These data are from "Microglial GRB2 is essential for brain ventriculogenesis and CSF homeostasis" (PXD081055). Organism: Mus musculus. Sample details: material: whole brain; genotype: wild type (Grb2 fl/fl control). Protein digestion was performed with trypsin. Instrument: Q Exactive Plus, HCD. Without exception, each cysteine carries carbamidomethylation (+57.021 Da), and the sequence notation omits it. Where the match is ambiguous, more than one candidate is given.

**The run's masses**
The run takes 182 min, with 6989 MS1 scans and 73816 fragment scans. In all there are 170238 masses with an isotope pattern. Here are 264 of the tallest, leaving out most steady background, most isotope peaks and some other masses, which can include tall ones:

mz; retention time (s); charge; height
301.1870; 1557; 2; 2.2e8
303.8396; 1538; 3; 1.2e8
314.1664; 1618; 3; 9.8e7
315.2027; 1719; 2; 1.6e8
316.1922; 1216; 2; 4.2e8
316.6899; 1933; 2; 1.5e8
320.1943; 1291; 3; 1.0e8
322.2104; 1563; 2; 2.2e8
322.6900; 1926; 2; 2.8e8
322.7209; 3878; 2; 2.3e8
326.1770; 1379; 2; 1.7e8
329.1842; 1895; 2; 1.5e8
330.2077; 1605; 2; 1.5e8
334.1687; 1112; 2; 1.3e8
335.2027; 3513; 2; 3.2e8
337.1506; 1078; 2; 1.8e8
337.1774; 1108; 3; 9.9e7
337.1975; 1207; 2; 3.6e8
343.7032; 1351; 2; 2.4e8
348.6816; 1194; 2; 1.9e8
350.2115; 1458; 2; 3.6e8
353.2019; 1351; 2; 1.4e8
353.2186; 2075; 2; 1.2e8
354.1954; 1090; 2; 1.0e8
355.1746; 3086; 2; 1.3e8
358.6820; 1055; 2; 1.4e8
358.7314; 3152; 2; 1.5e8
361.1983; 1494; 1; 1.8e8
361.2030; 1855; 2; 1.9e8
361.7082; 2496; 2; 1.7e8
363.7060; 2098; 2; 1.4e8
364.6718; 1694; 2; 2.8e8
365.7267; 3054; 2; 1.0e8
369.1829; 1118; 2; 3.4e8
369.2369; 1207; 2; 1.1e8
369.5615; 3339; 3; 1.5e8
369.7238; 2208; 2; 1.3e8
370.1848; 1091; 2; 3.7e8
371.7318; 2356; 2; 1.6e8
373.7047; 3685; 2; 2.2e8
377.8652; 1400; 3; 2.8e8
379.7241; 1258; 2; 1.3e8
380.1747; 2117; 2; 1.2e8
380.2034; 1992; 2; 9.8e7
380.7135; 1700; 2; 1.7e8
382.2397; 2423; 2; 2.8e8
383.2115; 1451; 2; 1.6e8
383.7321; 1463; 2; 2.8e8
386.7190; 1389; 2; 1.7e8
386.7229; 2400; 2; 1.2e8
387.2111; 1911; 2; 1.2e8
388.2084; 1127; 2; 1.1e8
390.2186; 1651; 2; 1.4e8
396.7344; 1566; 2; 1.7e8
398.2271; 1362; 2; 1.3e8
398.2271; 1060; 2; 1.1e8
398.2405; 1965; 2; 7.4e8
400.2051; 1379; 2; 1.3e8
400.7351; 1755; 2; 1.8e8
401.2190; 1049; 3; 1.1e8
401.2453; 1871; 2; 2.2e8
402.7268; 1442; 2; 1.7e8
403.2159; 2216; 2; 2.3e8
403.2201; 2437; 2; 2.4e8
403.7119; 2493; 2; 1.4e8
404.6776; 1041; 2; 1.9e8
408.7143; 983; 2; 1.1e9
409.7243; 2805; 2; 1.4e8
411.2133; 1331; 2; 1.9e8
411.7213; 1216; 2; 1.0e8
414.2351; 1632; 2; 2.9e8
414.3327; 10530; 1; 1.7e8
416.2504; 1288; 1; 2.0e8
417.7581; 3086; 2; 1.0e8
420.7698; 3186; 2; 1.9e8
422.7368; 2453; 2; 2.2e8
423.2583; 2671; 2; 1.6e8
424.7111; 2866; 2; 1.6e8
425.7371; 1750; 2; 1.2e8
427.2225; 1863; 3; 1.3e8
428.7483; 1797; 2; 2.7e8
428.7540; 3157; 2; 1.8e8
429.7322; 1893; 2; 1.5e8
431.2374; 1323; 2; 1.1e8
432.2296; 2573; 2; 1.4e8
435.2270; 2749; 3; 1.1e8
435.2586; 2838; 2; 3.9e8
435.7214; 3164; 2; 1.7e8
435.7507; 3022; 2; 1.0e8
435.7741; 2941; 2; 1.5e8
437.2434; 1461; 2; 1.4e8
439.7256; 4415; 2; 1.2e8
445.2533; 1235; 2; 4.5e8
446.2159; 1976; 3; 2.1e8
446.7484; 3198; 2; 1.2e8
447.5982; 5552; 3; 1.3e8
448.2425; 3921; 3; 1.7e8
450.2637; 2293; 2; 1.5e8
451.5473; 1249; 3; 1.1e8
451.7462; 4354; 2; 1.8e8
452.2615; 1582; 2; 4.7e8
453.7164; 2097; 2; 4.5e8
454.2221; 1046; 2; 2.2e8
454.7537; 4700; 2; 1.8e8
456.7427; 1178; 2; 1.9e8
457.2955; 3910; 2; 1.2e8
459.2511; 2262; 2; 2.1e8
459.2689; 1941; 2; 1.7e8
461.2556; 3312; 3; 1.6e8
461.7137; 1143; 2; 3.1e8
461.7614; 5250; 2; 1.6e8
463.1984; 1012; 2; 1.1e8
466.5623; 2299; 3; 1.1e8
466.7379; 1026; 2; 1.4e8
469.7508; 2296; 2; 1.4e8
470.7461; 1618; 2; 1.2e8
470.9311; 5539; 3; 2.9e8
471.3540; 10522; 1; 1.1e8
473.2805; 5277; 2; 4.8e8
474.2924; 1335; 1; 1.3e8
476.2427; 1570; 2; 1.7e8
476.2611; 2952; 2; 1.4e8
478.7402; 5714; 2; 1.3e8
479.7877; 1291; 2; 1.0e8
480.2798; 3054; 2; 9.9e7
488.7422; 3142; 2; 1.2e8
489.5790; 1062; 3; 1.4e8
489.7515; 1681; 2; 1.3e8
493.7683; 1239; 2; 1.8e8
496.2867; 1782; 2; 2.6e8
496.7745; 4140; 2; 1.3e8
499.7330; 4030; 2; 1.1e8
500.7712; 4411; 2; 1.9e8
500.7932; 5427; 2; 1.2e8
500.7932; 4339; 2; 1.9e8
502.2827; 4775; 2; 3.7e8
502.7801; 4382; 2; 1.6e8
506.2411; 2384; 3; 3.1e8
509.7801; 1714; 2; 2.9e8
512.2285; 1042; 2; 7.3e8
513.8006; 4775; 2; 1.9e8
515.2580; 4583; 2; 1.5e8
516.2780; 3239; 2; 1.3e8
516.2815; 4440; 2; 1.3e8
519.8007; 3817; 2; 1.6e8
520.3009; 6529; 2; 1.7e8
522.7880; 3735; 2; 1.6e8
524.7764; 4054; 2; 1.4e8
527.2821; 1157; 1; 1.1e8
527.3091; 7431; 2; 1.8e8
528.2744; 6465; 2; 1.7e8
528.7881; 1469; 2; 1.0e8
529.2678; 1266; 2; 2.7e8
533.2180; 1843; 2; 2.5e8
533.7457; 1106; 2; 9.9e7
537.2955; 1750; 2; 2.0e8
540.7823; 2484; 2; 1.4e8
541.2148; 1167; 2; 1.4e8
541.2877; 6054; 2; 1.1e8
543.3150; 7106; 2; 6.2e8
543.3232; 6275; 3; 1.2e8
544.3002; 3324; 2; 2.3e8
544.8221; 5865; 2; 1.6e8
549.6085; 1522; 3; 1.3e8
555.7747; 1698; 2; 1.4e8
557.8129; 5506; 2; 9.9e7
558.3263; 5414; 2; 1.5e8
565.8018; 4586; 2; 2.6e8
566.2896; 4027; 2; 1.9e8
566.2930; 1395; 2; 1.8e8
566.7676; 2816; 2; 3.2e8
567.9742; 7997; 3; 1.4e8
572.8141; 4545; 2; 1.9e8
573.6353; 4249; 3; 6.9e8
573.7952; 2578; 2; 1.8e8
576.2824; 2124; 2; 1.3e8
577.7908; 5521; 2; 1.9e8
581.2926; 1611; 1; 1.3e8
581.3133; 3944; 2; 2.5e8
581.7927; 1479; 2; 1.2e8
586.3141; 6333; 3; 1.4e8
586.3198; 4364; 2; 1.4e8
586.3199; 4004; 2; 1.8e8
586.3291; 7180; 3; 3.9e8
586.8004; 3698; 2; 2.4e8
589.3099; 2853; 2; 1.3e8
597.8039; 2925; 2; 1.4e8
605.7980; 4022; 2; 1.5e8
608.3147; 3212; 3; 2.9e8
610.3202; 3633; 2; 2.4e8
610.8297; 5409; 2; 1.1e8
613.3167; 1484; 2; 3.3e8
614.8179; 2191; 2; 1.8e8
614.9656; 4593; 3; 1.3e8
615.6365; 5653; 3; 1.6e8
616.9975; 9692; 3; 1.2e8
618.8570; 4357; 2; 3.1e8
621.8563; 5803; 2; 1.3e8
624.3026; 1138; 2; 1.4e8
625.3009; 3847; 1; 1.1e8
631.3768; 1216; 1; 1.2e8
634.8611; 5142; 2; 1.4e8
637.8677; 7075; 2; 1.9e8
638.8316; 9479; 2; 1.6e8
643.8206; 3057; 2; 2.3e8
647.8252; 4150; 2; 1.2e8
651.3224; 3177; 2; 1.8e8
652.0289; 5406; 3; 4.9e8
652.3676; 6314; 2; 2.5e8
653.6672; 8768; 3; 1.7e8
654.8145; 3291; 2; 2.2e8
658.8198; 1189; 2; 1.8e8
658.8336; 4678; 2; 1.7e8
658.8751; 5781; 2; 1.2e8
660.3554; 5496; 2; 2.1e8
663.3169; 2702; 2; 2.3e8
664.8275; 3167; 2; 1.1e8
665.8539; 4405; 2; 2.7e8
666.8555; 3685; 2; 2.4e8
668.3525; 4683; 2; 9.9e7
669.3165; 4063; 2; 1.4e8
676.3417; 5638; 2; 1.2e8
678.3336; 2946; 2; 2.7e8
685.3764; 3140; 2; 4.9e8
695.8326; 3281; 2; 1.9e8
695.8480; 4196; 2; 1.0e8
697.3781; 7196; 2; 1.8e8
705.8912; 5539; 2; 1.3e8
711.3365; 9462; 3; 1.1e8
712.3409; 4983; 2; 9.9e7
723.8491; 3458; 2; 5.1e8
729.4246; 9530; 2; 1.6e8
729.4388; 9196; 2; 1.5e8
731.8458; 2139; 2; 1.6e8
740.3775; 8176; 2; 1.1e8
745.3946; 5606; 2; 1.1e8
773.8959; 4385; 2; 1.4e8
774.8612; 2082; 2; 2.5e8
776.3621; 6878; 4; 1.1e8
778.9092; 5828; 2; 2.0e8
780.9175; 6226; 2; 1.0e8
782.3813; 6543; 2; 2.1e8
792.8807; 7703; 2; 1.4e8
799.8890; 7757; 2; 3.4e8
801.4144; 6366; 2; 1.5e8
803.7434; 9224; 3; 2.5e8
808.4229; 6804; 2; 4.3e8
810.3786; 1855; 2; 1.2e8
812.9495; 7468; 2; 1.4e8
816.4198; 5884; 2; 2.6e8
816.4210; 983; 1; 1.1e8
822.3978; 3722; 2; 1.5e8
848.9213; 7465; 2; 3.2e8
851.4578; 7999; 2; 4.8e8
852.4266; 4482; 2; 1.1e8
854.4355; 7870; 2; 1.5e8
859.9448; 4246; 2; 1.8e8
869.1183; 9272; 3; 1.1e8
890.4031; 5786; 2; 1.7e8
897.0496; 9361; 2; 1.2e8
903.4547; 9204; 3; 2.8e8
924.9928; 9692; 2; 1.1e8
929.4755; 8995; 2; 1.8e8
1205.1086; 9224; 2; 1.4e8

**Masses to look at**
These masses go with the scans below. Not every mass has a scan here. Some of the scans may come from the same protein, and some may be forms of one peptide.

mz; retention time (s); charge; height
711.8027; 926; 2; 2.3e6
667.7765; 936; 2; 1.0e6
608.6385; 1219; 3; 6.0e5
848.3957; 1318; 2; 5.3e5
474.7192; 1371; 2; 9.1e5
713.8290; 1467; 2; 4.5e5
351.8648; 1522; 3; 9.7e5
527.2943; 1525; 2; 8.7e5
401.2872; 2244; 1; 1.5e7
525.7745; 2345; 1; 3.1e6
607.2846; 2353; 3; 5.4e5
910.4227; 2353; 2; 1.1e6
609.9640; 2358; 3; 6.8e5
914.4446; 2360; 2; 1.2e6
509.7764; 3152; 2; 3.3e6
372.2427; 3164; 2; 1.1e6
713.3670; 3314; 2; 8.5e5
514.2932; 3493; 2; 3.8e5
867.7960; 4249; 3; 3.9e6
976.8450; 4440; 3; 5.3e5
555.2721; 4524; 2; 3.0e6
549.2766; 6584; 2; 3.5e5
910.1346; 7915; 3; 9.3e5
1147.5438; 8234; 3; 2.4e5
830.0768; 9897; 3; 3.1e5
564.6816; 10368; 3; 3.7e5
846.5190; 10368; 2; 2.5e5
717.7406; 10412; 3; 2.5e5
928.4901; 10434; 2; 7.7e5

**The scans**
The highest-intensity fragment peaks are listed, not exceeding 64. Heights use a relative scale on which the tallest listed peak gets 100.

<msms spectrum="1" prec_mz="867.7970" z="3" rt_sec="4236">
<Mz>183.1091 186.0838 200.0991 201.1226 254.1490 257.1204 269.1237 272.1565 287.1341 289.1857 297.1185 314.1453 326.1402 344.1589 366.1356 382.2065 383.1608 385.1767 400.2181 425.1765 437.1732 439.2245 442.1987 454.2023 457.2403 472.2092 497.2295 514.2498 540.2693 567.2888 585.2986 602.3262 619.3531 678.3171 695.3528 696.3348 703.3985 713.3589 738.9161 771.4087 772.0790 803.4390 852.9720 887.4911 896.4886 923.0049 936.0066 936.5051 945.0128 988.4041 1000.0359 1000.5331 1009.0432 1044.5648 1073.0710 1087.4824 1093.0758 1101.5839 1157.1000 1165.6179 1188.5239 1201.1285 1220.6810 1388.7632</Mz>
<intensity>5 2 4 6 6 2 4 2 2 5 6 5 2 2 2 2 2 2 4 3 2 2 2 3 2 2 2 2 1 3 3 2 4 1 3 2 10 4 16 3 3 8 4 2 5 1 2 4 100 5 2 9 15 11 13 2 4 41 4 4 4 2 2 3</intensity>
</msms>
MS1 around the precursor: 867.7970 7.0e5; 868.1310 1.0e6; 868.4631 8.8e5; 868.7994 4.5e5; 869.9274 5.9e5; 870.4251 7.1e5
Ion assignments:
201.1226  b2
254.1490  b3-H2O
269.1237  int(SAQ-H2O)
272.1565  b3
287.1341  int(SAQ)
314.1453  int(AQGG)
344.1589  int(SAQG)
382.2065  b4-H2O
400.2181  b4
439.2245  b5-H2O
457.2403  b5
497.2295  b6-NH3
567.2888  b7-H2O
585.2986  b7
619.3531  y11++
695.3528  b8-H2O
696.3348  b8-NH3
703.3985  y13++
713.3589  b8
738.9161  y14++
803.4390  y15++
852.9720  y16++
887.4911  y8
896.4886  y17++
936.0066  y18-H2O++
936.5051  y18-NH3++
945.0128  y18++
1000.0359  y19-H2O++
1000.5331  y19-NH3++
1009.0432  y19++
1044.5648  y20++
1073.0710  y21++
1093.0758  y22-NH3++
1101.5839  y22++
1157.1000  y23-NH3++
1165.6179  y23++
1201.1285  y24++
1220.6810  y11-NH3
1388.7632  y13-NH3
Candidate sequences: {"LSAQGGAQPSVEAPAPPRPTATQLTR": 0.99}
Source protein: Mitochondrial glutamate carrier 1 (Slc25a22, Q9D6M3)

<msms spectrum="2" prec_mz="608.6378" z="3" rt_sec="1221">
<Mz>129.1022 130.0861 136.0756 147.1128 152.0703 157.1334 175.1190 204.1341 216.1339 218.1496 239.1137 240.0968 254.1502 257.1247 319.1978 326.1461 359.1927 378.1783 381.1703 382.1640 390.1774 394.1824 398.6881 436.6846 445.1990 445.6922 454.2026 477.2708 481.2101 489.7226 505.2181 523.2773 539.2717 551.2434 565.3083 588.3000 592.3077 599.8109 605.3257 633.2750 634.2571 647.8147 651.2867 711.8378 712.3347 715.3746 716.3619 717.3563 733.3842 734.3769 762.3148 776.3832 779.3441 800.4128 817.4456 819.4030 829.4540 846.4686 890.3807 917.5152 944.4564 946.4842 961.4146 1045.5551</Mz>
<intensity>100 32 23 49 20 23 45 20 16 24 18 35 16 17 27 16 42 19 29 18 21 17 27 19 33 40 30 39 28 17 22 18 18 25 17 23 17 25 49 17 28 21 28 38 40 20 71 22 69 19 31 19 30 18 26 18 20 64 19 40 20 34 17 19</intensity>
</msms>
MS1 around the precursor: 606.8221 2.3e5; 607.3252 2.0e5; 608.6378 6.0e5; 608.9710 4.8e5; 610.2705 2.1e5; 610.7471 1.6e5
Ion assignments:
129.1022  y1-H2O
130.0861  y1-NH3
147.1128  y1
218.1496  y2
239.1137  b2-H2O
240.0968  b2-NH3
257.1247  b2
319.1978  y3
326.1461  b5++
381.1703  b6-H2O++
390.1774  b6++
394.1824  b3
445.1990  b7-H2O++
445.6922  b7-NH3++
454.2026  b7++
477.2708  y5
481.2101  b8-NH3++
489.7226  b8++
505.2181  b4-NH3
588.3000  y6-NH3
605.3257  y6
633.2750  b5-H2O
634.2571  b5-NH3
651.2867  b5
715.3746  y7-H2O
716.3619  y7-NH3
733.3842  y7
762.3148  b6-NH3
779.3441  b6
846.4686  y8
890.3807  b7-NH3
917.5152  y9
961.4146  b8-NH3
1045.5551  y10
Candidate sequences: {"QQHQEQQALQQSATAK": 0.99}
Source protein: Early endosome antigen 1 (Eea1, Q8BL66)

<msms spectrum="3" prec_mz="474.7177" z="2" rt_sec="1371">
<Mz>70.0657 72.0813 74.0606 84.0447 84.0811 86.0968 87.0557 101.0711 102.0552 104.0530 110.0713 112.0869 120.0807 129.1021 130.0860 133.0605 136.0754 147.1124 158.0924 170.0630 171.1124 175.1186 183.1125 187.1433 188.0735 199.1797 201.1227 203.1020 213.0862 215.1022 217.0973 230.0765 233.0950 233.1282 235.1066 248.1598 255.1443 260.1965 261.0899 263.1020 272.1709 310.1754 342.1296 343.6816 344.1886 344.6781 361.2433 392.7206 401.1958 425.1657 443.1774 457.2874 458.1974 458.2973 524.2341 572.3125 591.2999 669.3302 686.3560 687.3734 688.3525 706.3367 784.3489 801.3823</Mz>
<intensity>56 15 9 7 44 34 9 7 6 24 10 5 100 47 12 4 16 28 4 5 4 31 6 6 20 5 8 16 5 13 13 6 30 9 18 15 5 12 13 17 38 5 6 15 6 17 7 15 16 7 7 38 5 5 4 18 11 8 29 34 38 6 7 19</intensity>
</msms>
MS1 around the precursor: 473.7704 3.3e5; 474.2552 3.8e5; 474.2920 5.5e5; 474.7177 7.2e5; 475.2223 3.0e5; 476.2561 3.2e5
Ion assignments:
70.0657  imm(P)
72.0813  imm(V)
74.0606  imm(T)
84.0447  imm(E-H2O)
84.0811  imm(K-NH3)
102.0552  imm(E)
104.0530  imm(M)
129.1021  y1-H2O
130.0860  y1-NH3
147.1124  y1
233.0950  a2
261.0899  b2
342.1296  int(EPD)
344.6781  y6++
443.1774  int(PDET)
591.2999  y5
688.3525  y6
Candidate sequences: {"MEPDETVK": 0.25}
Source protein: UV excision repair protein RAD23 homolog A (Rad23a, P54726), if the peptide is right

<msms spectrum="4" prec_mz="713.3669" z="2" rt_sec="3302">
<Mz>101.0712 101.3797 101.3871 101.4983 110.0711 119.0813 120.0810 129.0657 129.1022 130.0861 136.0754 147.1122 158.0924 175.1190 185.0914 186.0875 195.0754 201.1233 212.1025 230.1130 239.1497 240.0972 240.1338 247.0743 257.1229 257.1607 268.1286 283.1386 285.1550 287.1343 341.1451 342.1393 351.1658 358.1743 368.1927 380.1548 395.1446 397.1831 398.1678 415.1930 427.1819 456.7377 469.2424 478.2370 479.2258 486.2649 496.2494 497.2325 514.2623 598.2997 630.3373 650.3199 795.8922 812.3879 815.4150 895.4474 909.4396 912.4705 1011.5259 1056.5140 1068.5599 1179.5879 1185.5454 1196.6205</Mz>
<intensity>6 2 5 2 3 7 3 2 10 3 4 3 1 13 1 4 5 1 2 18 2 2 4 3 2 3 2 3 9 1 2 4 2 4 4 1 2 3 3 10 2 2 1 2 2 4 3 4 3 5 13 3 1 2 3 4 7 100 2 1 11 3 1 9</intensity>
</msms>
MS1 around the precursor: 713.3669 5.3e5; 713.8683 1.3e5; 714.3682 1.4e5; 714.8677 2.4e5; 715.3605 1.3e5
Ion assignments:
101.0712  imm(Q)
158.0924  y1-NH3
175.1190  y1
186.0875  int(QG)
212.1025  b2-H2O
230.1130  b2
257.1229  int(QQ)
283.1386  int(PGQ)
285.1550  int(QGV)
341.1451  b3-NH3
358.1743  b3
397.1831  b4-H2O
398.1678  b4-NH3
415.1930  b4
456.7377  y8++
486.2649  a5
496.2494  b5-H2O
497.2325  b5-NH3
514.2623  b5
630.3373  y5
650.3199  b7-H2O
815.4150  y7
895.4474  y8-NH3
912.4705  y8
1068.5599  y10
1179.5879  y11-NH3
1196.6205  y11
Candidate sequences: {"TQQGVPGQPMNLR": 0.99}
Source protein: Receptor-type tyrosine-protein phosphatase S (Ptprs, B0V2N1)

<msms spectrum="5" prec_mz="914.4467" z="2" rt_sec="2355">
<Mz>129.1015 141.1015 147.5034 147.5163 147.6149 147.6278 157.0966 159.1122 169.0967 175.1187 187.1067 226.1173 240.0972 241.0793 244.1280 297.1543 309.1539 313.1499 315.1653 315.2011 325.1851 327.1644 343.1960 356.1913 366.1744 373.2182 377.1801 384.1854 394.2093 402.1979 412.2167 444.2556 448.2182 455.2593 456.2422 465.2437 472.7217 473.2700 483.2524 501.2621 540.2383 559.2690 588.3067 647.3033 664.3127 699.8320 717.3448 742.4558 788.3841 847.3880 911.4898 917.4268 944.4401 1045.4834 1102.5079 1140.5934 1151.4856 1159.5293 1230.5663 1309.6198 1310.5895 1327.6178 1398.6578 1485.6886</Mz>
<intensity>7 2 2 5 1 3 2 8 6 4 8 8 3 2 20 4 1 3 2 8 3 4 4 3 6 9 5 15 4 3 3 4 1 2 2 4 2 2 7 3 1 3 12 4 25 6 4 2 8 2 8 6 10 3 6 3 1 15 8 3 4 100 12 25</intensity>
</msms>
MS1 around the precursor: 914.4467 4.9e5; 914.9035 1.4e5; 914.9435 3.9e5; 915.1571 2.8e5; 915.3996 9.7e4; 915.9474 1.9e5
Ion assignments:
129.1015  int(VG-CO)
157.0966  int(VG)
159.1122  a2
169.0967  b2-H2O
175.1187  y1
187.1067  b2
226.1173  b3-H2O
244.1280  b3
297.1543  int(APAG)
313.1499  int(GSAP)
315.1653  int(GVSA)
315.2011  a4
325.1851  b4-H2O
327.1644  int(SAPA)
343.1960  b4
356.1913  y3-NH3
373.2182  y3
412.2167  b5-H2O
444.2556  y4
473.2700  a6
483.2524  b6-H2O
501.2621  b6
540.2383  int(PAGGQE)
588.3067  y6
664.3127  y14++
699.8320  y15++
717.3448  y7
788.3841  y8
917.4268  y9
1045.4834  y10
1102.5079  y11
1159.5293  y12
1230.5663  y13
1310.5895  y14-NH3
1327.6178  y14
1398.6578  y15
1485.6886  y16
Candidate sequences: {"SVGVSAPAGGQEAEGSAPTR": 0.99}
Source protein: Megakaryocyte-associated tyrosine-protein kinase (Matk, P41242)

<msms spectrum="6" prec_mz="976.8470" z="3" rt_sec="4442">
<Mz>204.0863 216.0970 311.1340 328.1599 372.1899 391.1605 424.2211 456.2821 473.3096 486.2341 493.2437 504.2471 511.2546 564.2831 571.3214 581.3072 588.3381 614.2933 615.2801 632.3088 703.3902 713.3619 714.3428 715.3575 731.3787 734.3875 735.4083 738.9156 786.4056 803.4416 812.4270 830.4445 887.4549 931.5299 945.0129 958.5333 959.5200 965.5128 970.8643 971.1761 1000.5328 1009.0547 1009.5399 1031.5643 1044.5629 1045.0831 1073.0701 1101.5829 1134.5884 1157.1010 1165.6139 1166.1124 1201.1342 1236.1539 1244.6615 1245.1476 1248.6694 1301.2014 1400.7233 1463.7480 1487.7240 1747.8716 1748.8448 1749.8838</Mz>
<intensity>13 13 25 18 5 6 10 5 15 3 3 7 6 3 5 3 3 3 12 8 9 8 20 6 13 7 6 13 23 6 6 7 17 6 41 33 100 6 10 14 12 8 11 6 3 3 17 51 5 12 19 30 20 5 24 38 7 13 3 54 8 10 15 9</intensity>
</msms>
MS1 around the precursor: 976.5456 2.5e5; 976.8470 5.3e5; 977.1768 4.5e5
Against scan 1, the neutral mass is about 327.15 Da heavier. The peaks in common include that scan's y15++, y18++, y19++, y20++, y21++, y22++, y23++ and y24++.
Ion assignments:
311.1340  b3-NH3
328.1599  b3
424.2211  b4-NH3
511.2546  b5-NH3
581.3072  b6-H2O
703.3902  y13++
738.9156  y14++
803.4416  y15++
945.0129  y18++
971.1761  precursor-NH3+++
1000.5328  y19-NH3++
1009.0547  y19++
1044.5629  y20++
1073.0701  y21++
1101.5829  y22++
1157.1010  y23-NH3++
1165.6139  y23++
1166.1124  y23++ iso1
1201.1342  y24++
1236.1539  y25-NH3++
1244.6615  y25++
1301.2014  y26++
1400.7233  y28++
Candidate sequences: {"QAQLSAQGGAQPSVEAPAPPRPTATQLTR": 0.90}
Source protein: Mitochondrial glutamate carrier 1 (Slc25a22, Q9D6M3)

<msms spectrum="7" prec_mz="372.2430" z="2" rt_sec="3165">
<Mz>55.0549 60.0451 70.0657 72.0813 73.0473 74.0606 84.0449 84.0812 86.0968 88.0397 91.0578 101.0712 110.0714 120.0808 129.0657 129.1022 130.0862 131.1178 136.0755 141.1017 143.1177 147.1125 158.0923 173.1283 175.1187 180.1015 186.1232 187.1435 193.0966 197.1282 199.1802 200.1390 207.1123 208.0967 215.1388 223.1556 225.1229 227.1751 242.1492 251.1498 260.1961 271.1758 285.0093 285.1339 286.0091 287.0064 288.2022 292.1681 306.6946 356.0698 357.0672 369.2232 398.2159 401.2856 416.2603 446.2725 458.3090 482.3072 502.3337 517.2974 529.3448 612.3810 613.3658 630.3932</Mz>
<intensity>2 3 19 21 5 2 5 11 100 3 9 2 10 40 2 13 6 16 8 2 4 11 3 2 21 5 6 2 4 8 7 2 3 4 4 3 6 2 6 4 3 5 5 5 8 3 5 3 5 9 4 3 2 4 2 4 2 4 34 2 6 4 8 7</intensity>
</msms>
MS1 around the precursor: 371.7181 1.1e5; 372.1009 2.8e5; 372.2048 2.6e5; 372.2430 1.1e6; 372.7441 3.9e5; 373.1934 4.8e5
Ion assignments:
74.0606  imm(T)
86.0968  imm(L/I)
143.1177  a2
158.0923  y1-NH3
175.1187  y1
242.1492  b3
271.1758  y2-NH3
288.2022  y2
306.6946  y6-H2O++
401.2856  y3
502.3337  y4
612.3810  y6-H2O
613.3658  y6-NH3
630.3932  y6
Candidate sequences: {"LGATLLR": 0.95}
Source protein: Mitochondrial glutamate carrier 1 (Slc25a22, Q9D6M3) (or a close relative)

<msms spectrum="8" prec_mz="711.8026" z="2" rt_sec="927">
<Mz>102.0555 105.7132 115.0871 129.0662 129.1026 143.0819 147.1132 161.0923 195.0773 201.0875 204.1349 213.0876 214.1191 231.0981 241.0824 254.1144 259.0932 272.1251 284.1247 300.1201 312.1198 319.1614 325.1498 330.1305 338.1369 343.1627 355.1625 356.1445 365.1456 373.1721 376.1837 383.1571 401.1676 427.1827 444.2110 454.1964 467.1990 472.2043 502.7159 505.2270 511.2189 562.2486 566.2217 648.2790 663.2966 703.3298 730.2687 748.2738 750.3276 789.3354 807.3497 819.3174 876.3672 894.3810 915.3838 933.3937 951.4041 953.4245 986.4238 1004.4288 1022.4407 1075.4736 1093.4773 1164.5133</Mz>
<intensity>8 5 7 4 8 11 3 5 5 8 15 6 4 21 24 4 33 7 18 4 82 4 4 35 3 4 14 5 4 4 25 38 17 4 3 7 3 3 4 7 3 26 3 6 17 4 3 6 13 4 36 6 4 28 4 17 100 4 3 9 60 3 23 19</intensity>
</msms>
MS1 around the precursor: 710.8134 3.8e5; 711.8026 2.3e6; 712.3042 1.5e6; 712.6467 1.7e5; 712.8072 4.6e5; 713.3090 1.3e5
Ion assignments:
102.0555  a1
115.0871  int(AA-CO)
129.0662  int(AG)
129.1026  y1-H2O
143.0819  int(AA)
147.1132  y1
201.0875  int(EA)
204.1349  y2
214.1191  int(AAA)
231.0981  a2
241.0824  b2-H2O
254.1144  int(EAA-H2O)
259.0932  b2
272.1251  int(EAA)
312.1198  b3-H2O
319.1614  y3
330.1305  b3
343.1627  int(EAAA)
373.1721  a4
376.1837  y4
383.1571  b4-H2O
401.1676  b4
444.2110  a5
454.1964  b5-H2O
467.1990  y11-H2O++
472.2043  b5
502.7159  y12-H2O++
505.2270  y5
511.2189  b6-H2O
562.2486  y6
663.2966  y7
750.3276  y8
789.3354  y9-H2O
807.3497  y9
876.3672  y10-H2O
894.3810  y10
933.3937  y11-H2O
951.4041  y11
1004.4288  y12-H2O
1022.4407  y12
1075.4736  y13-H2O
1093.4773  y13
1164.5133  y14
Candidate sequences: {"EEAAAGSGSTGEGDGK": 0.99}
Source protein: 26S proteasome non-ATPase regulatory subunit 3 (Psmd3, P14685)

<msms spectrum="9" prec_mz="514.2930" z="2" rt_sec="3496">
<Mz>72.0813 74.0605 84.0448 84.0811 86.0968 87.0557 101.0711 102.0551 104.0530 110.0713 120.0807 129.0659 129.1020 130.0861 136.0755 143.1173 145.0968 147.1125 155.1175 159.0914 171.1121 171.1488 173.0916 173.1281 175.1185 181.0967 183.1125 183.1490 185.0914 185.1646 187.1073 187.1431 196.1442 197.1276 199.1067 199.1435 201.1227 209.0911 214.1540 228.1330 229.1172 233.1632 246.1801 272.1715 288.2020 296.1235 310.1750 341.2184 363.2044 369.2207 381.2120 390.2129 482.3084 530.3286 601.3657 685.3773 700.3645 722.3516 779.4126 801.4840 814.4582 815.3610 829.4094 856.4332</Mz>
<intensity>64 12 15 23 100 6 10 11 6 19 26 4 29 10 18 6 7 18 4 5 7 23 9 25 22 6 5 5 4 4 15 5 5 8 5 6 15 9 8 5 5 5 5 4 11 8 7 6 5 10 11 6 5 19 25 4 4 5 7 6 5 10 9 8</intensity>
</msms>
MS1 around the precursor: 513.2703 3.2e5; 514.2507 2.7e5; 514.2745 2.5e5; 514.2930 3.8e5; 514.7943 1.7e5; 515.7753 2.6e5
Ion assignments:
72.0813  imm(V)
84.0448  imm(E-H2O)
84.0811  imm(K-NH3)
86.0968  imm(L/I)
101.0711  imm(Q)
102.0551  a1
129.1020  y1-H2O
130.0861  y1-NH3
147.1125  y1
199.1067  a2
209.0911  b2-H2O
228.1330  int(AGV)
246.1801  y2
296.1235  b3-H2O
341.2184  int(LAGV)
530.3286  y5
601.3657  y6
801.4840  y8
Candidate sequences: {"EPSLAGVQVK": 0.99}
Source protein: Histone deacetylase 4 (Hdac4, Q6NZM9)

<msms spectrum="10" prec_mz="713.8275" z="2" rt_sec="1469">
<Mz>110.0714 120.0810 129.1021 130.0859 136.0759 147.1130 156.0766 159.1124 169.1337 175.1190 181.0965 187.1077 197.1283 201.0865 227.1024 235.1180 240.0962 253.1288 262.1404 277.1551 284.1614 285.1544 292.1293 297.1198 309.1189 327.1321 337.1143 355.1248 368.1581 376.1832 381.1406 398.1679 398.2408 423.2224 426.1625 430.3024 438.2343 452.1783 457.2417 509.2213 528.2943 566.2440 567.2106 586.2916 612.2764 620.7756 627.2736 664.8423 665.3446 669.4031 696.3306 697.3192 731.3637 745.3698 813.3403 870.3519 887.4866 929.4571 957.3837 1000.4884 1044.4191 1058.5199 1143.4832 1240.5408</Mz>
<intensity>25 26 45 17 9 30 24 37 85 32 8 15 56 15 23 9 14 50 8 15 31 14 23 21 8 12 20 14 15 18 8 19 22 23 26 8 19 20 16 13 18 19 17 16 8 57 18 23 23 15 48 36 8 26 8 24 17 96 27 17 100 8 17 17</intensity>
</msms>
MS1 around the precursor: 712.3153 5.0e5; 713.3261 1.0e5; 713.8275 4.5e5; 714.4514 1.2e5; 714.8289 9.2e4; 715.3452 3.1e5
Ion assignments:
110.0714  imm(H)
156.0766  y1
159.1124  a2
187.1077  b2
235.1180  y2-H2O
253.1288  y2
284.1614  b3
398.1679  y8-H2O++
620.7756  y13++
627.2736  y6
813.3403  y8
870.3519  y9
957.3837  y10
1044.4191  y11
1143.4832  y12
1240.5408  y13
Candidate sequences: {"SVPVSSGGEGETSPH": 0.99}
Source protein: E3 ubiquitin-protein ligase HUWE1 (Huwe1, Q7TMY8)

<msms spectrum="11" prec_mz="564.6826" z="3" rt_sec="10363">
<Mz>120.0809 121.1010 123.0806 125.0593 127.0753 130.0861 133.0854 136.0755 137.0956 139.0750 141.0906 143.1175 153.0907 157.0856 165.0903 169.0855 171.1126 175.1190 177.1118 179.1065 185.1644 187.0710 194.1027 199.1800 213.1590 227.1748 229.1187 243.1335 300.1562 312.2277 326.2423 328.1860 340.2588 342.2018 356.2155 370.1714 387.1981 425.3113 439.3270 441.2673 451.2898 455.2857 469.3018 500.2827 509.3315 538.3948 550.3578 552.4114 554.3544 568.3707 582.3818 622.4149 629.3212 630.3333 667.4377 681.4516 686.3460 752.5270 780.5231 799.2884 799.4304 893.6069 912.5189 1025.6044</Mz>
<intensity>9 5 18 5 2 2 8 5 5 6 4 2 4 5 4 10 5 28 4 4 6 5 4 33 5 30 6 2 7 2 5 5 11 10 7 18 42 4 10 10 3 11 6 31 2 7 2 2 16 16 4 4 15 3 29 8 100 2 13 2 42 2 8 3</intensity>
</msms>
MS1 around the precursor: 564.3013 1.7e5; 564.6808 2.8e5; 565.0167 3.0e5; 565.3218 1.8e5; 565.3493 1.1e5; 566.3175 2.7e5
Ion assignments:
143.1175  int(LG-CO)
171.1126  int(LG)
175.1190  y1
185.1644  int(IV-CO)
187.0710  int(GE)
194.1027  y3++
199.1800  a2
213.1590  int(IV)
227.1748  b2
229.1187  int(VE)
243.1335  int(EL)
300.1562  int(LGE)
312.2277  int(IVV)
326.2423  int(LIV)
328.1860  int(VVE)
340.2588  b3
342.2018  int(VEL)
356.2155  int(ELL)
370.1714  y3-NH3
387.1981  y3
425.3113  int(LIVV)
439.3270  b4
441.2673  int(IVVE)
455.2857  int(VELL)
469.3018  int(ELLL)
500.2827  y4
538.3948  b5
629.3212  y5
667.4377  b6
686.3460  y6
752.5270  a7
780.5231  b7
799.4304  y7
893.6069  b8
912.5189  y8
1025.6044  y9
Candidate sequences: {"LLIVVELLLGEIPDR": 0.99}
Source protein: 26S proteasome non-ATPase regulatory subunit 3 (Psmd3, P14685)

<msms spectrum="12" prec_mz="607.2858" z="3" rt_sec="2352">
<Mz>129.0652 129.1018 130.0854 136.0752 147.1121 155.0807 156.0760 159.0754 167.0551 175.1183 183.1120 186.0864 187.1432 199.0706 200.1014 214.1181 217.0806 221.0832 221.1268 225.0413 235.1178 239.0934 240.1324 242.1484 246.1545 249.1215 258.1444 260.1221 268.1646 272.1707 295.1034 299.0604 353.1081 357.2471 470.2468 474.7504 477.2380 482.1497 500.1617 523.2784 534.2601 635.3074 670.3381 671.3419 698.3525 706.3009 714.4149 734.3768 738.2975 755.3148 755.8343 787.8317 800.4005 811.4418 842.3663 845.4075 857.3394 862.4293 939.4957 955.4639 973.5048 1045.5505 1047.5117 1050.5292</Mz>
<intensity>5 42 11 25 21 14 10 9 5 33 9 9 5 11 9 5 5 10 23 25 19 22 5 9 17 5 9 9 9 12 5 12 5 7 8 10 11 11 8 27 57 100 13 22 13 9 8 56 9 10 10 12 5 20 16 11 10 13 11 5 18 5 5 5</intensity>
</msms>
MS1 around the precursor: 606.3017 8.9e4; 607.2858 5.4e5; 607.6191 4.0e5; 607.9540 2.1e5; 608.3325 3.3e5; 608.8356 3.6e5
Ion assignments:
175.1183  y1
186.0864  int(GGA)
214.1181  int(GVG)
217.0806  a2
240.1324  int(VTG-H2O)
258.1444  int(VTG)
477.2380  y4
500.1617  b5-H2O
534.2601  y5
635.3074  y6
734.3768  y7
755.3148  b8-H2O
845.4075  y8-NH3
862.4293  y8
1047.5117  y11
Candidate sequences: {"EDGSEVGVGGAQVTGSNTR": 0.90}
Source protein: Cullin-3 (Cul3, Q9JLV5)

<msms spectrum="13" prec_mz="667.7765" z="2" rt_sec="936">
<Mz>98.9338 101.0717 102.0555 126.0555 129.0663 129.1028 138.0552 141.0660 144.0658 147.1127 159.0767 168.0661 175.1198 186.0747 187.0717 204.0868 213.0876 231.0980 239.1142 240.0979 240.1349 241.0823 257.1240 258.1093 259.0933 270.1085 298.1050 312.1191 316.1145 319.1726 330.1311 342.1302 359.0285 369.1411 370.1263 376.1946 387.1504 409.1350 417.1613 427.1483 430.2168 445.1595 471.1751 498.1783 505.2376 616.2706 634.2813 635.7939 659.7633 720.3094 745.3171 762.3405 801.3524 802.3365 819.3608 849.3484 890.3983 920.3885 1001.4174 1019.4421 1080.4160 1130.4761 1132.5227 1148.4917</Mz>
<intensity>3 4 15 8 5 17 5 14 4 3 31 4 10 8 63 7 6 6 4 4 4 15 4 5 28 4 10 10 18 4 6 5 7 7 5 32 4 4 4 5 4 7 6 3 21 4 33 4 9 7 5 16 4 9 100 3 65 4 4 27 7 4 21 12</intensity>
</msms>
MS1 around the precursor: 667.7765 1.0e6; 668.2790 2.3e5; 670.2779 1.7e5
Ion assignments:
101.0717  imm(Q)
102.0555  imm(E)
129.0663  int(AG)
159.0767  a2
175.1198  y1
187.0717  b2
231.0980  int(EE-CO)
240.0979  int(QE-H2O)
241.0823  int(EE-H2O)
257.1240  int(AGQ)
258.1093  int(QE)
259.0933  int(EE)
298.1050  b3-H2O
312.1191  int(EEA-H2O)
316.1145  b3
319.1726  y3
330.1311  int(EEA)
369.1411  int(QEE-H2O)
376.1946  y4
387.1504  int(QEE)
417.1613  a4
427.1483  b4-H2O
445.1595  b4
505.2376  y5
616.2706  y6-H2O
634.2813  y6
745.3171  y7-NH3
762.3405  y7
801.3524  y8-H2O
802.3365  y8-NH3
819.3608  y8
890.3983  y9
1019.4421  y10
1130.4761  y11-H2O
1148.4917  y11
Candidate sequences: {"GEEEAGQEEGGSR": 0.99}
Source protein: E3 ubiquitin-protein ligase HUWE1 (Huwe1, Q7TMY8)

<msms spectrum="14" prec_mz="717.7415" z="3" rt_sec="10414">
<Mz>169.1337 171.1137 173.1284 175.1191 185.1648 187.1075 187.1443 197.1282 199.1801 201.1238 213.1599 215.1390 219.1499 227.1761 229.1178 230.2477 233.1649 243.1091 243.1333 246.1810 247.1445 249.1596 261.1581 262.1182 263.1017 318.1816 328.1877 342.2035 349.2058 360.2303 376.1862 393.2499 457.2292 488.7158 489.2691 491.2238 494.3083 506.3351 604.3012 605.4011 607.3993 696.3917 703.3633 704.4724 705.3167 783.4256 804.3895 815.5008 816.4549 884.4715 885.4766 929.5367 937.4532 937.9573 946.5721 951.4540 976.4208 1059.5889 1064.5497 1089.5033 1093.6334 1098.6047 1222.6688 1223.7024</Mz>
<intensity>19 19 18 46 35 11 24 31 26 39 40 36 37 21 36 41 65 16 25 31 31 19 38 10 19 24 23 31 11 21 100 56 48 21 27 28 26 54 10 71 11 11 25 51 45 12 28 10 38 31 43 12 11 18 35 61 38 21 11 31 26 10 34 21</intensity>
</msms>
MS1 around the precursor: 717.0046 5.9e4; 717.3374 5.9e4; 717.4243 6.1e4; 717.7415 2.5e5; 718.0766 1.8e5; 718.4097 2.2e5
Ion assignments:
197.1282  y3++
233.1649  a2
246.1810  y2
261.1581  b2
328.1877  int(LDV)
342.2035  int(DLL)
360.2303  int(VIF)
376.1862  b3
393.2499  y3
457.2292  int(DLLD)
489.2691  b4
506.3351  y4
605.4011  y5
704.4724  y6
815.5008  y7-NH3
816.4549  b7
929.5367  b8
946.5721  y8
1093.6334  y9
1222.6688  y10
Candidate sequences: {"LFDLLDVLEFNQVVIFVK": 0.99}
Source protein: Spliceosome RNA helicase Ddx39b (Ddx39b, Q9Z1N5) (or a close relative)
Another precursor seems to contribute: VSPVIINTIITITSALYTTK, charge 3, m/z 716.76; its peaks: b2 187.1075, y3 349.2058, y6 696.3917, y7 783.4256, y8 884.4715, y10 1098.6047

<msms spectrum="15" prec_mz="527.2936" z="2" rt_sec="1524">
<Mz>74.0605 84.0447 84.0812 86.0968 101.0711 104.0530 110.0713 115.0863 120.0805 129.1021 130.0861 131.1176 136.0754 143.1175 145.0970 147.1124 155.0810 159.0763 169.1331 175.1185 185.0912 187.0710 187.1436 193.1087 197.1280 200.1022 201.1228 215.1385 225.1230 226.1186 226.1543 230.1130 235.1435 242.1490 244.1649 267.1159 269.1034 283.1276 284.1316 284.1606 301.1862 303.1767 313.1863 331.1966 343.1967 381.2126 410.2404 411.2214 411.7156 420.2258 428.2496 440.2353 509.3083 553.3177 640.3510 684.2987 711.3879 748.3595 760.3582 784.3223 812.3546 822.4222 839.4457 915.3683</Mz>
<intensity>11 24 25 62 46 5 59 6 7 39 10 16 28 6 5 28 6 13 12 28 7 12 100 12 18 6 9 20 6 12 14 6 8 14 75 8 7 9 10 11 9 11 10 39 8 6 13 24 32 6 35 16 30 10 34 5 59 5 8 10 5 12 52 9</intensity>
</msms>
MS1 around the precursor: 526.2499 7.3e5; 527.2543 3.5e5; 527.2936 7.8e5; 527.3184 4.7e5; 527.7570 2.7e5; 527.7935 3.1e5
Ion assignments:
74.0605  a1
84.0447  imm(Q-NH3)
86.0968  imm(L/I)
101.0711  imm(Q)
110.0713  imm(H)
159.0763  int(AS)
175.1185  y1
187.1436  a2
197.1280  b2-H2O
200.1022  int(QA)
201.1228  int(SL)
215.1385  b2
242.1490  int(LQ)
303.1767  y2
313.1863  int(LQA)
343.1967  b3
411.2214  y7-H2O++
411.7156  y7-NH3++
420.2258  y7++
440.2353  y3
553.3177  y4
640.3510  y5
711.3879  y6
822.4222  y7-NH3
839.4457  y7
Candidate sequences: {"TLQASLHQR": 0.99}
Source protein: Early endosome antigen 1 (Eea1, Q8BL66)

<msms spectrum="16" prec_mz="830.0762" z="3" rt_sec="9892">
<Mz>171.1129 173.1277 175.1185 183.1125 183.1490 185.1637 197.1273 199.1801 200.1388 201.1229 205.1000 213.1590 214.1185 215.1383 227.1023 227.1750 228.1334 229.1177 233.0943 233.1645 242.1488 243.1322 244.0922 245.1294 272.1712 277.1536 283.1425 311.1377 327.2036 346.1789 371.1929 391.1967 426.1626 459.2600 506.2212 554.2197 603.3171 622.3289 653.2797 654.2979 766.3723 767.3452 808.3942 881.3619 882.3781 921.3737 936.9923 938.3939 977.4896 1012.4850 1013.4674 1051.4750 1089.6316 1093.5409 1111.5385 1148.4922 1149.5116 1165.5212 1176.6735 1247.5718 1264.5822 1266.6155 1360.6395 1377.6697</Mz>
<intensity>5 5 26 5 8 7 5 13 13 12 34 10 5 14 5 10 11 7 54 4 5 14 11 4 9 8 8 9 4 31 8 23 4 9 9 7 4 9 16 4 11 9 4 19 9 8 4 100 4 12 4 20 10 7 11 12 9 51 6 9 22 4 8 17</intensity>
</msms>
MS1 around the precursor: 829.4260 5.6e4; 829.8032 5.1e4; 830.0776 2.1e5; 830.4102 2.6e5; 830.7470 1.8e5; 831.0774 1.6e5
Ion assignments:
171.1129  int(IG)
175.1185  y1
185.1637  int(VL-CO)
199.1801  int(II-CO)
200.1388  int(QV-CO)
205.1000  a2
213.1590  int(VL)
214.1185  int(VN)
227.1750  int(II)
228.1334  int(QV)
233.0943  b2
244.0922  int(DQ)
245.1294  int(MI)
277.1536  int(IY)
283.1425  int(YF-CO)
311.1377  int(YF)
327.2036  int(LVN)
346.1789  b3
391.1967  y3
426.1626  int(YFD)
459.2600  b4
506.2212  y4
554.2197  int(YFDQ)
622.3289  b5
653.2797  y5
767.3452  y6
881.3619  y7
921.3737  y8-NH3
938.3939  y8
1012.4850  b8
1051.4750  y9
1093.5409  b9-H2O
1111.5385  b9
1148.4922  y10-NH3
1165.5212  y10
1247.5718  y11-NH3
1264.5822  y11
1360.6395  y12-NH3
1377.6697  y12
Candidate sequences: {"TMIIYFDQVLVNIGNNFDSER": 0.99}
Source protein: Cerebellin-1 (Cbln1, Q9R171)

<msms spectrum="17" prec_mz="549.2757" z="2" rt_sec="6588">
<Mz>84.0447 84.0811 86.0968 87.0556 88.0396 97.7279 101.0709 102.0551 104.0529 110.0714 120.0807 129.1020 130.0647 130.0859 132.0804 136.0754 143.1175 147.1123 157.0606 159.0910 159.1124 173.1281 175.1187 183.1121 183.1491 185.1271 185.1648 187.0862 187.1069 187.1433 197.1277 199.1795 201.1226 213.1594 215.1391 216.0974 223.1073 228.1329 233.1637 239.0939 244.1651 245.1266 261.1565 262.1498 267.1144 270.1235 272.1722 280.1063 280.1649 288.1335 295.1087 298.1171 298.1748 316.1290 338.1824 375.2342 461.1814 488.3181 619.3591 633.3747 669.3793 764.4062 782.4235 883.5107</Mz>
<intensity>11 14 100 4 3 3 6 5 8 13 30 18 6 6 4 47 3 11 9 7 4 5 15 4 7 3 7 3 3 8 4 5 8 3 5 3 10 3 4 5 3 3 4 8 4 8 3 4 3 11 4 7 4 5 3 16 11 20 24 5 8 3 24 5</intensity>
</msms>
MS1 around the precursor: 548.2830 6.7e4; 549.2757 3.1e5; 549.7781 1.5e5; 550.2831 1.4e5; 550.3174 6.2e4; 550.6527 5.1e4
Ion assignments:
84.0447  imm(E-H2O)
86.0968  imm(L/I)
102.0551  a1
104.0529  imm(M)
136.0754  imm(Y)
159.0910  imm(W)
173.1281  int(IS-CO)
175.1187  y1
183.1121  int(IS-H2O)
201.1226  int(IS)
245.1266  y2-NH3
262.1498  y2
267.1144  int(YM-CO)
288.1335  a2
295.1087  int(YM)
298.1171  b2-H2O
316.1290  b2
375.2342  y3
461.1814  b3-H2O
488.3181  y4
619.3591  y5
764.4062  y6-H2O
782.4235  y6
Candidate sequences: {"EWYMIISR": 0.99}
Source protein: E3 ubiquitin-protein ligase HUWE1 (Huwe1, Q7TMY8)

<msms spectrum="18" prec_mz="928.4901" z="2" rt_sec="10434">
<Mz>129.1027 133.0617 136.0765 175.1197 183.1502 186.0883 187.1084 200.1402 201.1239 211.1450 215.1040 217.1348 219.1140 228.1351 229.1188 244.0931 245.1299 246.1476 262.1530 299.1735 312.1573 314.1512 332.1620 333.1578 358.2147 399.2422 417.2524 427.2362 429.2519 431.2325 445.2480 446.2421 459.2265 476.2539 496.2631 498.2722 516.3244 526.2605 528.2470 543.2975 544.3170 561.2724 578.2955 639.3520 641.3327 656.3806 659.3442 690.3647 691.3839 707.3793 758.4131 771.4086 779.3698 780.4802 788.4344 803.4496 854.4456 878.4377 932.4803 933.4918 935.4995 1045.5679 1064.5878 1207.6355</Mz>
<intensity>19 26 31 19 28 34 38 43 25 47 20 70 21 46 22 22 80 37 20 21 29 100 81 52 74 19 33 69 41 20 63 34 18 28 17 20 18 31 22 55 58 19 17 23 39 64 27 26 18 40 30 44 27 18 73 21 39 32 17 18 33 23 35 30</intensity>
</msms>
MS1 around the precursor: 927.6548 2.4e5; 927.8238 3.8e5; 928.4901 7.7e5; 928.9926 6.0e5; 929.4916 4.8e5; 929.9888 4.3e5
Ion assignments:
133.0617  y1
136.0765  imm(Y)
187.1084  a2
215.1040  b2
228.1351  y2-H2O
229.1188  y2-NH3
246.1476  y2
299.1735  int(ANL)
312.1573  b3
314.1512  int(PFS-H2O)
332.1620  int(PFS)
333.1578  int(FAN)
358.2147  int(FPL)
429.2519  int(PLFA)
431.2325  y4
445.2480  int(PFSI)
446.2421  int(LFAN)
459.2265  b4
528.2470  b5-H2O
543.2975  int(PLFAN)
544.3170  int(PFSIV)
561.2724  y5-NH3
578.2955  y5
641.3327  b6-H2O
656.3806  int(PLFANL)
659.3442  b6
691.3839  y6
707.3793  int(PFSIVY)
758.4131  b7
771.4086  y7-NH3
788.4344  y7
935.4995  y8
Candidate sequences: {"DVPFSIVYFPLFANLN": 0.99}
Source protein: Mitochondrial glutamate carrier 1 (Slc25a22, Q9D6M3)

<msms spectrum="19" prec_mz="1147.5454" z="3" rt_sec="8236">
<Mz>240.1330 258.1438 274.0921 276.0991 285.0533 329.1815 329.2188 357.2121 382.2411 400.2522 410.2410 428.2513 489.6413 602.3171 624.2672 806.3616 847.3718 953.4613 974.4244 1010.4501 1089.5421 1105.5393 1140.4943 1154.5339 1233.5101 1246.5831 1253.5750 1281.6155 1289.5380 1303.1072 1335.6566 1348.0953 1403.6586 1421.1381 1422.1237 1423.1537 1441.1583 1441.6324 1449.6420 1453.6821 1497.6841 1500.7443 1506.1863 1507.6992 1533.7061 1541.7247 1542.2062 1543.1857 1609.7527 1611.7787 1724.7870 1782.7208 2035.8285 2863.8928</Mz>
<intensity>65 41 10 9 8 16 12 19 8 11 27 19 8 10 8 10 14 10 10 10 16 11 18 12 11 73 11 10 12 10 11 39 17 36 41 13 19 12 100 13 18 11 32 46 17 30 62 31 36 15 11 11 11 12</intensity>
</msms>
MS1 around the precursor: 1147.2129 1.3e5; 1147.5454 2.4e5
Ion assignments:
240.1330  b3-H2O
258.1438  b3
329.2188  a4
357.2121  b4
400.2522  a5
410.2410  b5-H2O
428.2513  b5
806.3616  y7
1140.4943  y10
1246.5831  y22++
1253.5750  y11
1421.1381  y25++
1441.1583  y26-NH3++
1449.6420  y26++
1497.6841  y27-NH3++
1506.1863  y27++
1541.7247  y28++
1609.7527  y14
1724.7870  y15
Candidate sequences: {"GSLVALGFSDGQEARPEDIGWLNGYNETTGER picked at isotope +2": 0.90}
Source protein: Phosphatidylinositol 3-kinase regulatory subunit alpha (Pik3r1, P26450)

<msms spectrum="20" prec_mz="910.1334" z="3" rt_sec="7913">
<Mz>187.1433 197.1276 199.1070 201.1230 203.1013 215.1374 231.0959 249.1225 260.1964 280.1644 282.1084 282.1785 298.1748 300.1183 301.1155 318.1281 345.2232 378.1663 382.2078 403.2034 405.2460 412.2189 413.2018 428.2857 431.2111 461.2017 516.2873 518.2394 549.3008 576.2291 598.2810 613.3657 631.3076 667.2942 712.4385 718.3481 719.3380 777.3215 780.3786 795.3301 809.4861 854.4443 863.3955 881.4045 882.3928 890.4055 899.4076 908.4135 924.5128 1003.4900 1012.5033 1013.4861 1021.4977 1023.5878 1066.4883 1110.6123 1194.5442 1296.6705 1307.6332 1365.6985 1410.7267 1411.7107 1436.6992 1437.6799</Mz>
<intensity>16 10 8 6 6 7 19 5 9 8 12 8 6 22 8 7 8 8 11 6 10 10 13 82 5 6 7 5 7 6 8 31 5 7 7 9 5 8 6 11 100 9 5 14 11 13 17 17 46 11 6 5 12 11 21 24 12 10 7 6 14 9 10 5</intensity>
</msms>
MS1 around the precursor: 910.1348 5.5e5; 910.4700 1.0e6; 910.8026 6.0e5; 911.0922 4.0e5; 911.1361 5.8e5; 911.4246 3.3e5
Ion assignments:
197.1276  int(PV)
199.1070  int(PT)
201.1230  int(TV)
203.1013  a2
231.0959  b2
249.1225  int(FT)
260.1964  y2
280.1644  int(PTV-H2O)
282.1785  int(PAL)
298.1748  int(PTV)
301.1155  int(NGE)
378.1663  b3
382.2078  int(PVGQ)
405.2460  y8++
412.2189  int(PTVN)
428.2857  y4
461.2017  b4-H2O
598.2810  int(PTVNGE)
613.3657  y6
712.4385  y7
777.3215  b7-H2O
795.3301  b7
809.4861  y8
854.4443  y17++
890.4055  b8-H2O
908.4135  b8
924.5128  y9
1003.4900  b9-H2O
1021.4977  b9
1023.5878  y10
1110.6123  y11
1296.6705  y13
1410.7267  y14
Candidate sequences: {"TEFTQGMILPTVNGESVDPVGQPALK": 0.99}
Source protein: Activator of 90 kDa heat shock protein ATPase homolog 1 (Ahsa1, Q8BK64)

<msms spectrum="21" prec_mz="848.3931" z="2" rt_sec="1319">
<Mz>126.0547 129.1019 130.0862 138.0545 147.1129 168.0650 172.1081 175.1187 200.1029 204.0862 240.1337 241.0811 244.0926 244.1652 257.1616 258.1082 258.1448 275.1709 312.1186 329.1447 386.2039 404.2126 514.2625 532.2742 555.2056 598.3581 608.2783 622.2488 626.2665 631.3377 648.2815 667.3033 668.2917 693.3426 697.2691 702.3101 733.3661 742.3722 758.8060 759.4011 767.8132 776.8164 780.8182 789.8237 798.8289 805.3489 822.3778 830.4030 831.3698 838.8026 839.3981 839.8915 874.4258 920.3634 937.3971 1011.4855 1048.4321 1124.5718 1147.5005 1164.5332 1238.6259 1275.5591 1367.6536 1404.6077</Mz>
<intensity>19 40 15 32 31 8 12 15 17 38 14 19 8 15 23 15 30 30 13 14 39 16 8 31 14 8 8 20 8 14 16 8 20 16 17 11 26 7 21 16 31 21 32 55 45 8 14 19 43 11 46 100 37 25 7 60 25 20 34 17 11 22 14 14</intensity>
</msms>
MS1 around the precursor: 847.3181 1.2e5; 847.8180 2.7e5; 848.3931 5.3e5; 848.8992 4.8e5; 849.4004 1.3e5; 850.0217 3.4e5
Ion assignments:
129.1019  y1-H2O
130.0862  y1-NH3
147.1129  y1
172.1081  a2
200.1029  b2
244.0926  int(EN)
257.1616  y2-H2O
258.1082  int(QE)
258.1448  y2-NH3
275.1709  y2
312.1186  b3-NH3
329.1447  b3
386.2039  y3-H2O
404.2126  y3
514.2625  y4-H2O
532.2742  y4
555.2056  b5-NH3
631.3377  y5
667.3033  b6-H2O
668.2917  b6-NH3
702.3101  b12-H2O++
742.3722  y6-NH3
759.4011  y6
805.3489  b7-NH3
822.3778  b7
839.3981  precursor-H2O++
839.8915  precursor-NH3++
874.4258  y7
920.3634  b8-NH3
937.3971  b8
1011.4855  y8
1048.4321  b9-NH3
1124.5718  y9
1147.5005  b10-NH3
1164.5332  b10
1238.6259  y10
1275.5591  b11-NH3
1367.6536  y11
1404.6077  b12-NH3
Candidate sequences: {"QAEENLHDQVQEQK": 0.90}
Source protein: Early endosome antigen 1 (Eea1, Q8BL66)

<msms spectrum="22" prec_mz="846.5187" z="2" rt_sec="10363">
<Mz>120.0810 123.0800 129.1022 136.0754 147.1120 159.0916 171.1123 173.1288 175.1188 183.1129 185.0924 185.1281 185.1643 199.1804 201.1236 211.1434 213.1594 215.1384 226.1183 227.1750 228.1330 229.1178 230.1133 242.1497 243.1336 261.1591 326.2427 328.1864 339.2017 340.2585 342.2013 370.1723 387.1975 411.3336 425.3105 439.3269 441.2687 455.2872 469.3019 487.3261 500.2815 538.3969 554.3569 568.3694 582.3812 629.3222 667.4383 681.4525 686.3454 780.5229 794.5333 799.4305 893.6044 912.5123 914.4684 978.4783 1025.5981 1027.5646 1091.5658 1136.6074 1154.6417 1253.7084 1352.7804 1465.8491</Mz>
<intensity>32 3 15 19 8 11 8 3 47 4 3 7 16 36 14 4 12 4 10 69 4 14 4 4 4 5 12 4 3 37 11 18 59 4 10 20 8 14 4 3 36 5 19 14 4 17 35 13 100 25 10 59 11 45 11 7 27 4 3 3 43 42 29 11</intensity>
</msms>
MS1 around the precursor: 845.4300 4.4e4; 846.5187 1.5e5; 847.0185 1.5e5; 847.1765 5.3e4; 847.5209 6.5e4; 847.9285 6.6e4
Same neutral mass as scan 11, in a different charge state and at about the same time. Recurring here: scan 11's y1, y3, y4, y5, y6, y7, y8 and y9.
Ion assignments:
171.1123  int(LG)
175.1188  y1
185.1643  int(IV-CO)
199.1804  a2
201.1236  int(VE-CO)
211.1434  int(IP)
213.1594  int(IV)
215.1384  int(EL-CO)
227.1750  b2
229.1178  int(VE)
243.1336  int(EL)
326.2427  int(LIV)
328.1864  int(VVE)
340.2585  b3
342.2013  int(VEL)
370.1723  y3-NH3
387.1975  y3
411.3336  a4
425.3105  int(LIVV)
439.3269  b4
441.2687  int(IVVE)
455.2872  int(VELL)
469.3019  int(ELLL)
500.2815  y4
538.3969  b5
629.3222  y5
667.4383  b6
686.3454  y6
780.5229  b7
799.4305  y7
893.6044  b8
912.5123  y8
1025.5981  y9
1154.6417  y10
1253.7084  y11
1352.7804  y12
1465.8491  y13
Candidate sequences: {"LLIVVELLLGEIPDR": 0.99}
Source protein: 26S proteasome non-ATPase regulatory subunit 3 (Psmd3, P14685)

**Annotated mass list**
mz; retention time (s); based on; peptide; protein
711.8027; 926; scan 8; EEAAAGSGSTGEGDGK; Psmd3
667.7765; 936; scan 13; GEEEAGQEEGGSR; Huwe1
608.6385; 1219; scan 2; QQHQEQQALQQSATAK; Eea1
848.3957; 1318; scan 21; QAEENLHDQVQEQK; Eea1
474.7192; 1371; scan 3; MEPDETVK (only a guess); Rad23a, if the peptide is right
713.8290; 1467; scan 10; SVPVSSGGEGETSPH; Huwe1
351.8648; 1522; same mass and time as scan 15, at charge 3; TLQASLHQR; Eea1
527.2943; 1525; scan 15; TLQASLHQR; Eea1
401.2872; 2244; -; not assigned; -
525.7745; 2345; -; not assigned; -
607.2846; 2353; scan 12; EDGSEVGVGGAQVTGSNTR; Cul3
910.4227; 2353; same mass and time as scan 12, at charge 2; EDGSEVGVGGAQVTGSNTR; Cul3
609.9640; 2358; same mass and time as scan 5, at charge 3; SVGVSAPAGGQEAEGSAPTR; Matk
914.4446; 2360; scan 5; SVGVSAPAGGQEAEGSAPTR; Matk
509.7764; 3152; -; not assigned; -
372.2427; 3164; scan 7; LGATLLR; Slc25a22 (or a close relative)
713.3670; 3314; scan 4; TQQGVPGQPMNLR; Ptprs
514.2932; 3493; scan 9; EPSLAGVQVK; Hdac4
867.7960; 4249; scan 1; LSAQGGAQPSVEAPAPPRPTATQLTR; Slc25a22
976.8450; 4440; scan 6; QAQLSAQGGAQPSVEAPAPPRPTATQLTR; Slc25a22
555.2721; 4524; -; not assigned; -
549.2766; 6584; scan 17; EWYMIISR; Huwe1
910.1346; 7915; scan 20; TEFTQGMILPTVNGESVDPVGQPALK; Ahsa1
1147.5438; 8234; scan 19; GSLVALGFSDGQEARPEDIGWLNGYNETTGER picked at isotope +2; Pik3r1
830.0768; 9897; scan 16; TMIIYFDQVLVNIGNNFDSER; Cbln1
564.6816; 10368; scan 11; LLIVVELLLGEIPDR; Psmd3
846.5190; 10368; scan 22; LLIVVELLLGEIPDR; Psmd3
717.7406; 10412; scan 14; LFDLLDVLEFNQVVIFVK; Ddx39b (or a close relative)
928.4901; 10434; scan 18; DVPFSIVYFPLFANLN; Slc25a22

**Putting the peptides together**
- Scans 1, 6, 7 and 18: 4 peptides of Mitochondrial glutamate carrier 1 (Slc25a22, Q9D6M3). These scans cover residues 147-175 and 190-212 of its 323 residues. 1 of the peptides could also come from a close relative.
- Scans 2, 15 and 21: 3 peptides of Early endosome antigen 1 (Eea1, Q8BL66). These scans cover residues 334-342, 488-503 and 593-606 of its 1411 residues.
- Scans 8, 11 and 22: 2 peptides of 26S proteasome non-ATPase regulatory subunit 3 (Psmd3, P14685). These scans cover residues 37-52 and 327-341 of its 530 residues.
- Scans 10, 13 and 17: 3 peptides of E3 ubiquitin-protein ligase HUWE1 (Huwe1, Q7TMY8). These scans cover residues 1300-1312, 3411-3425 and 4067-4074 of its 4377 residues.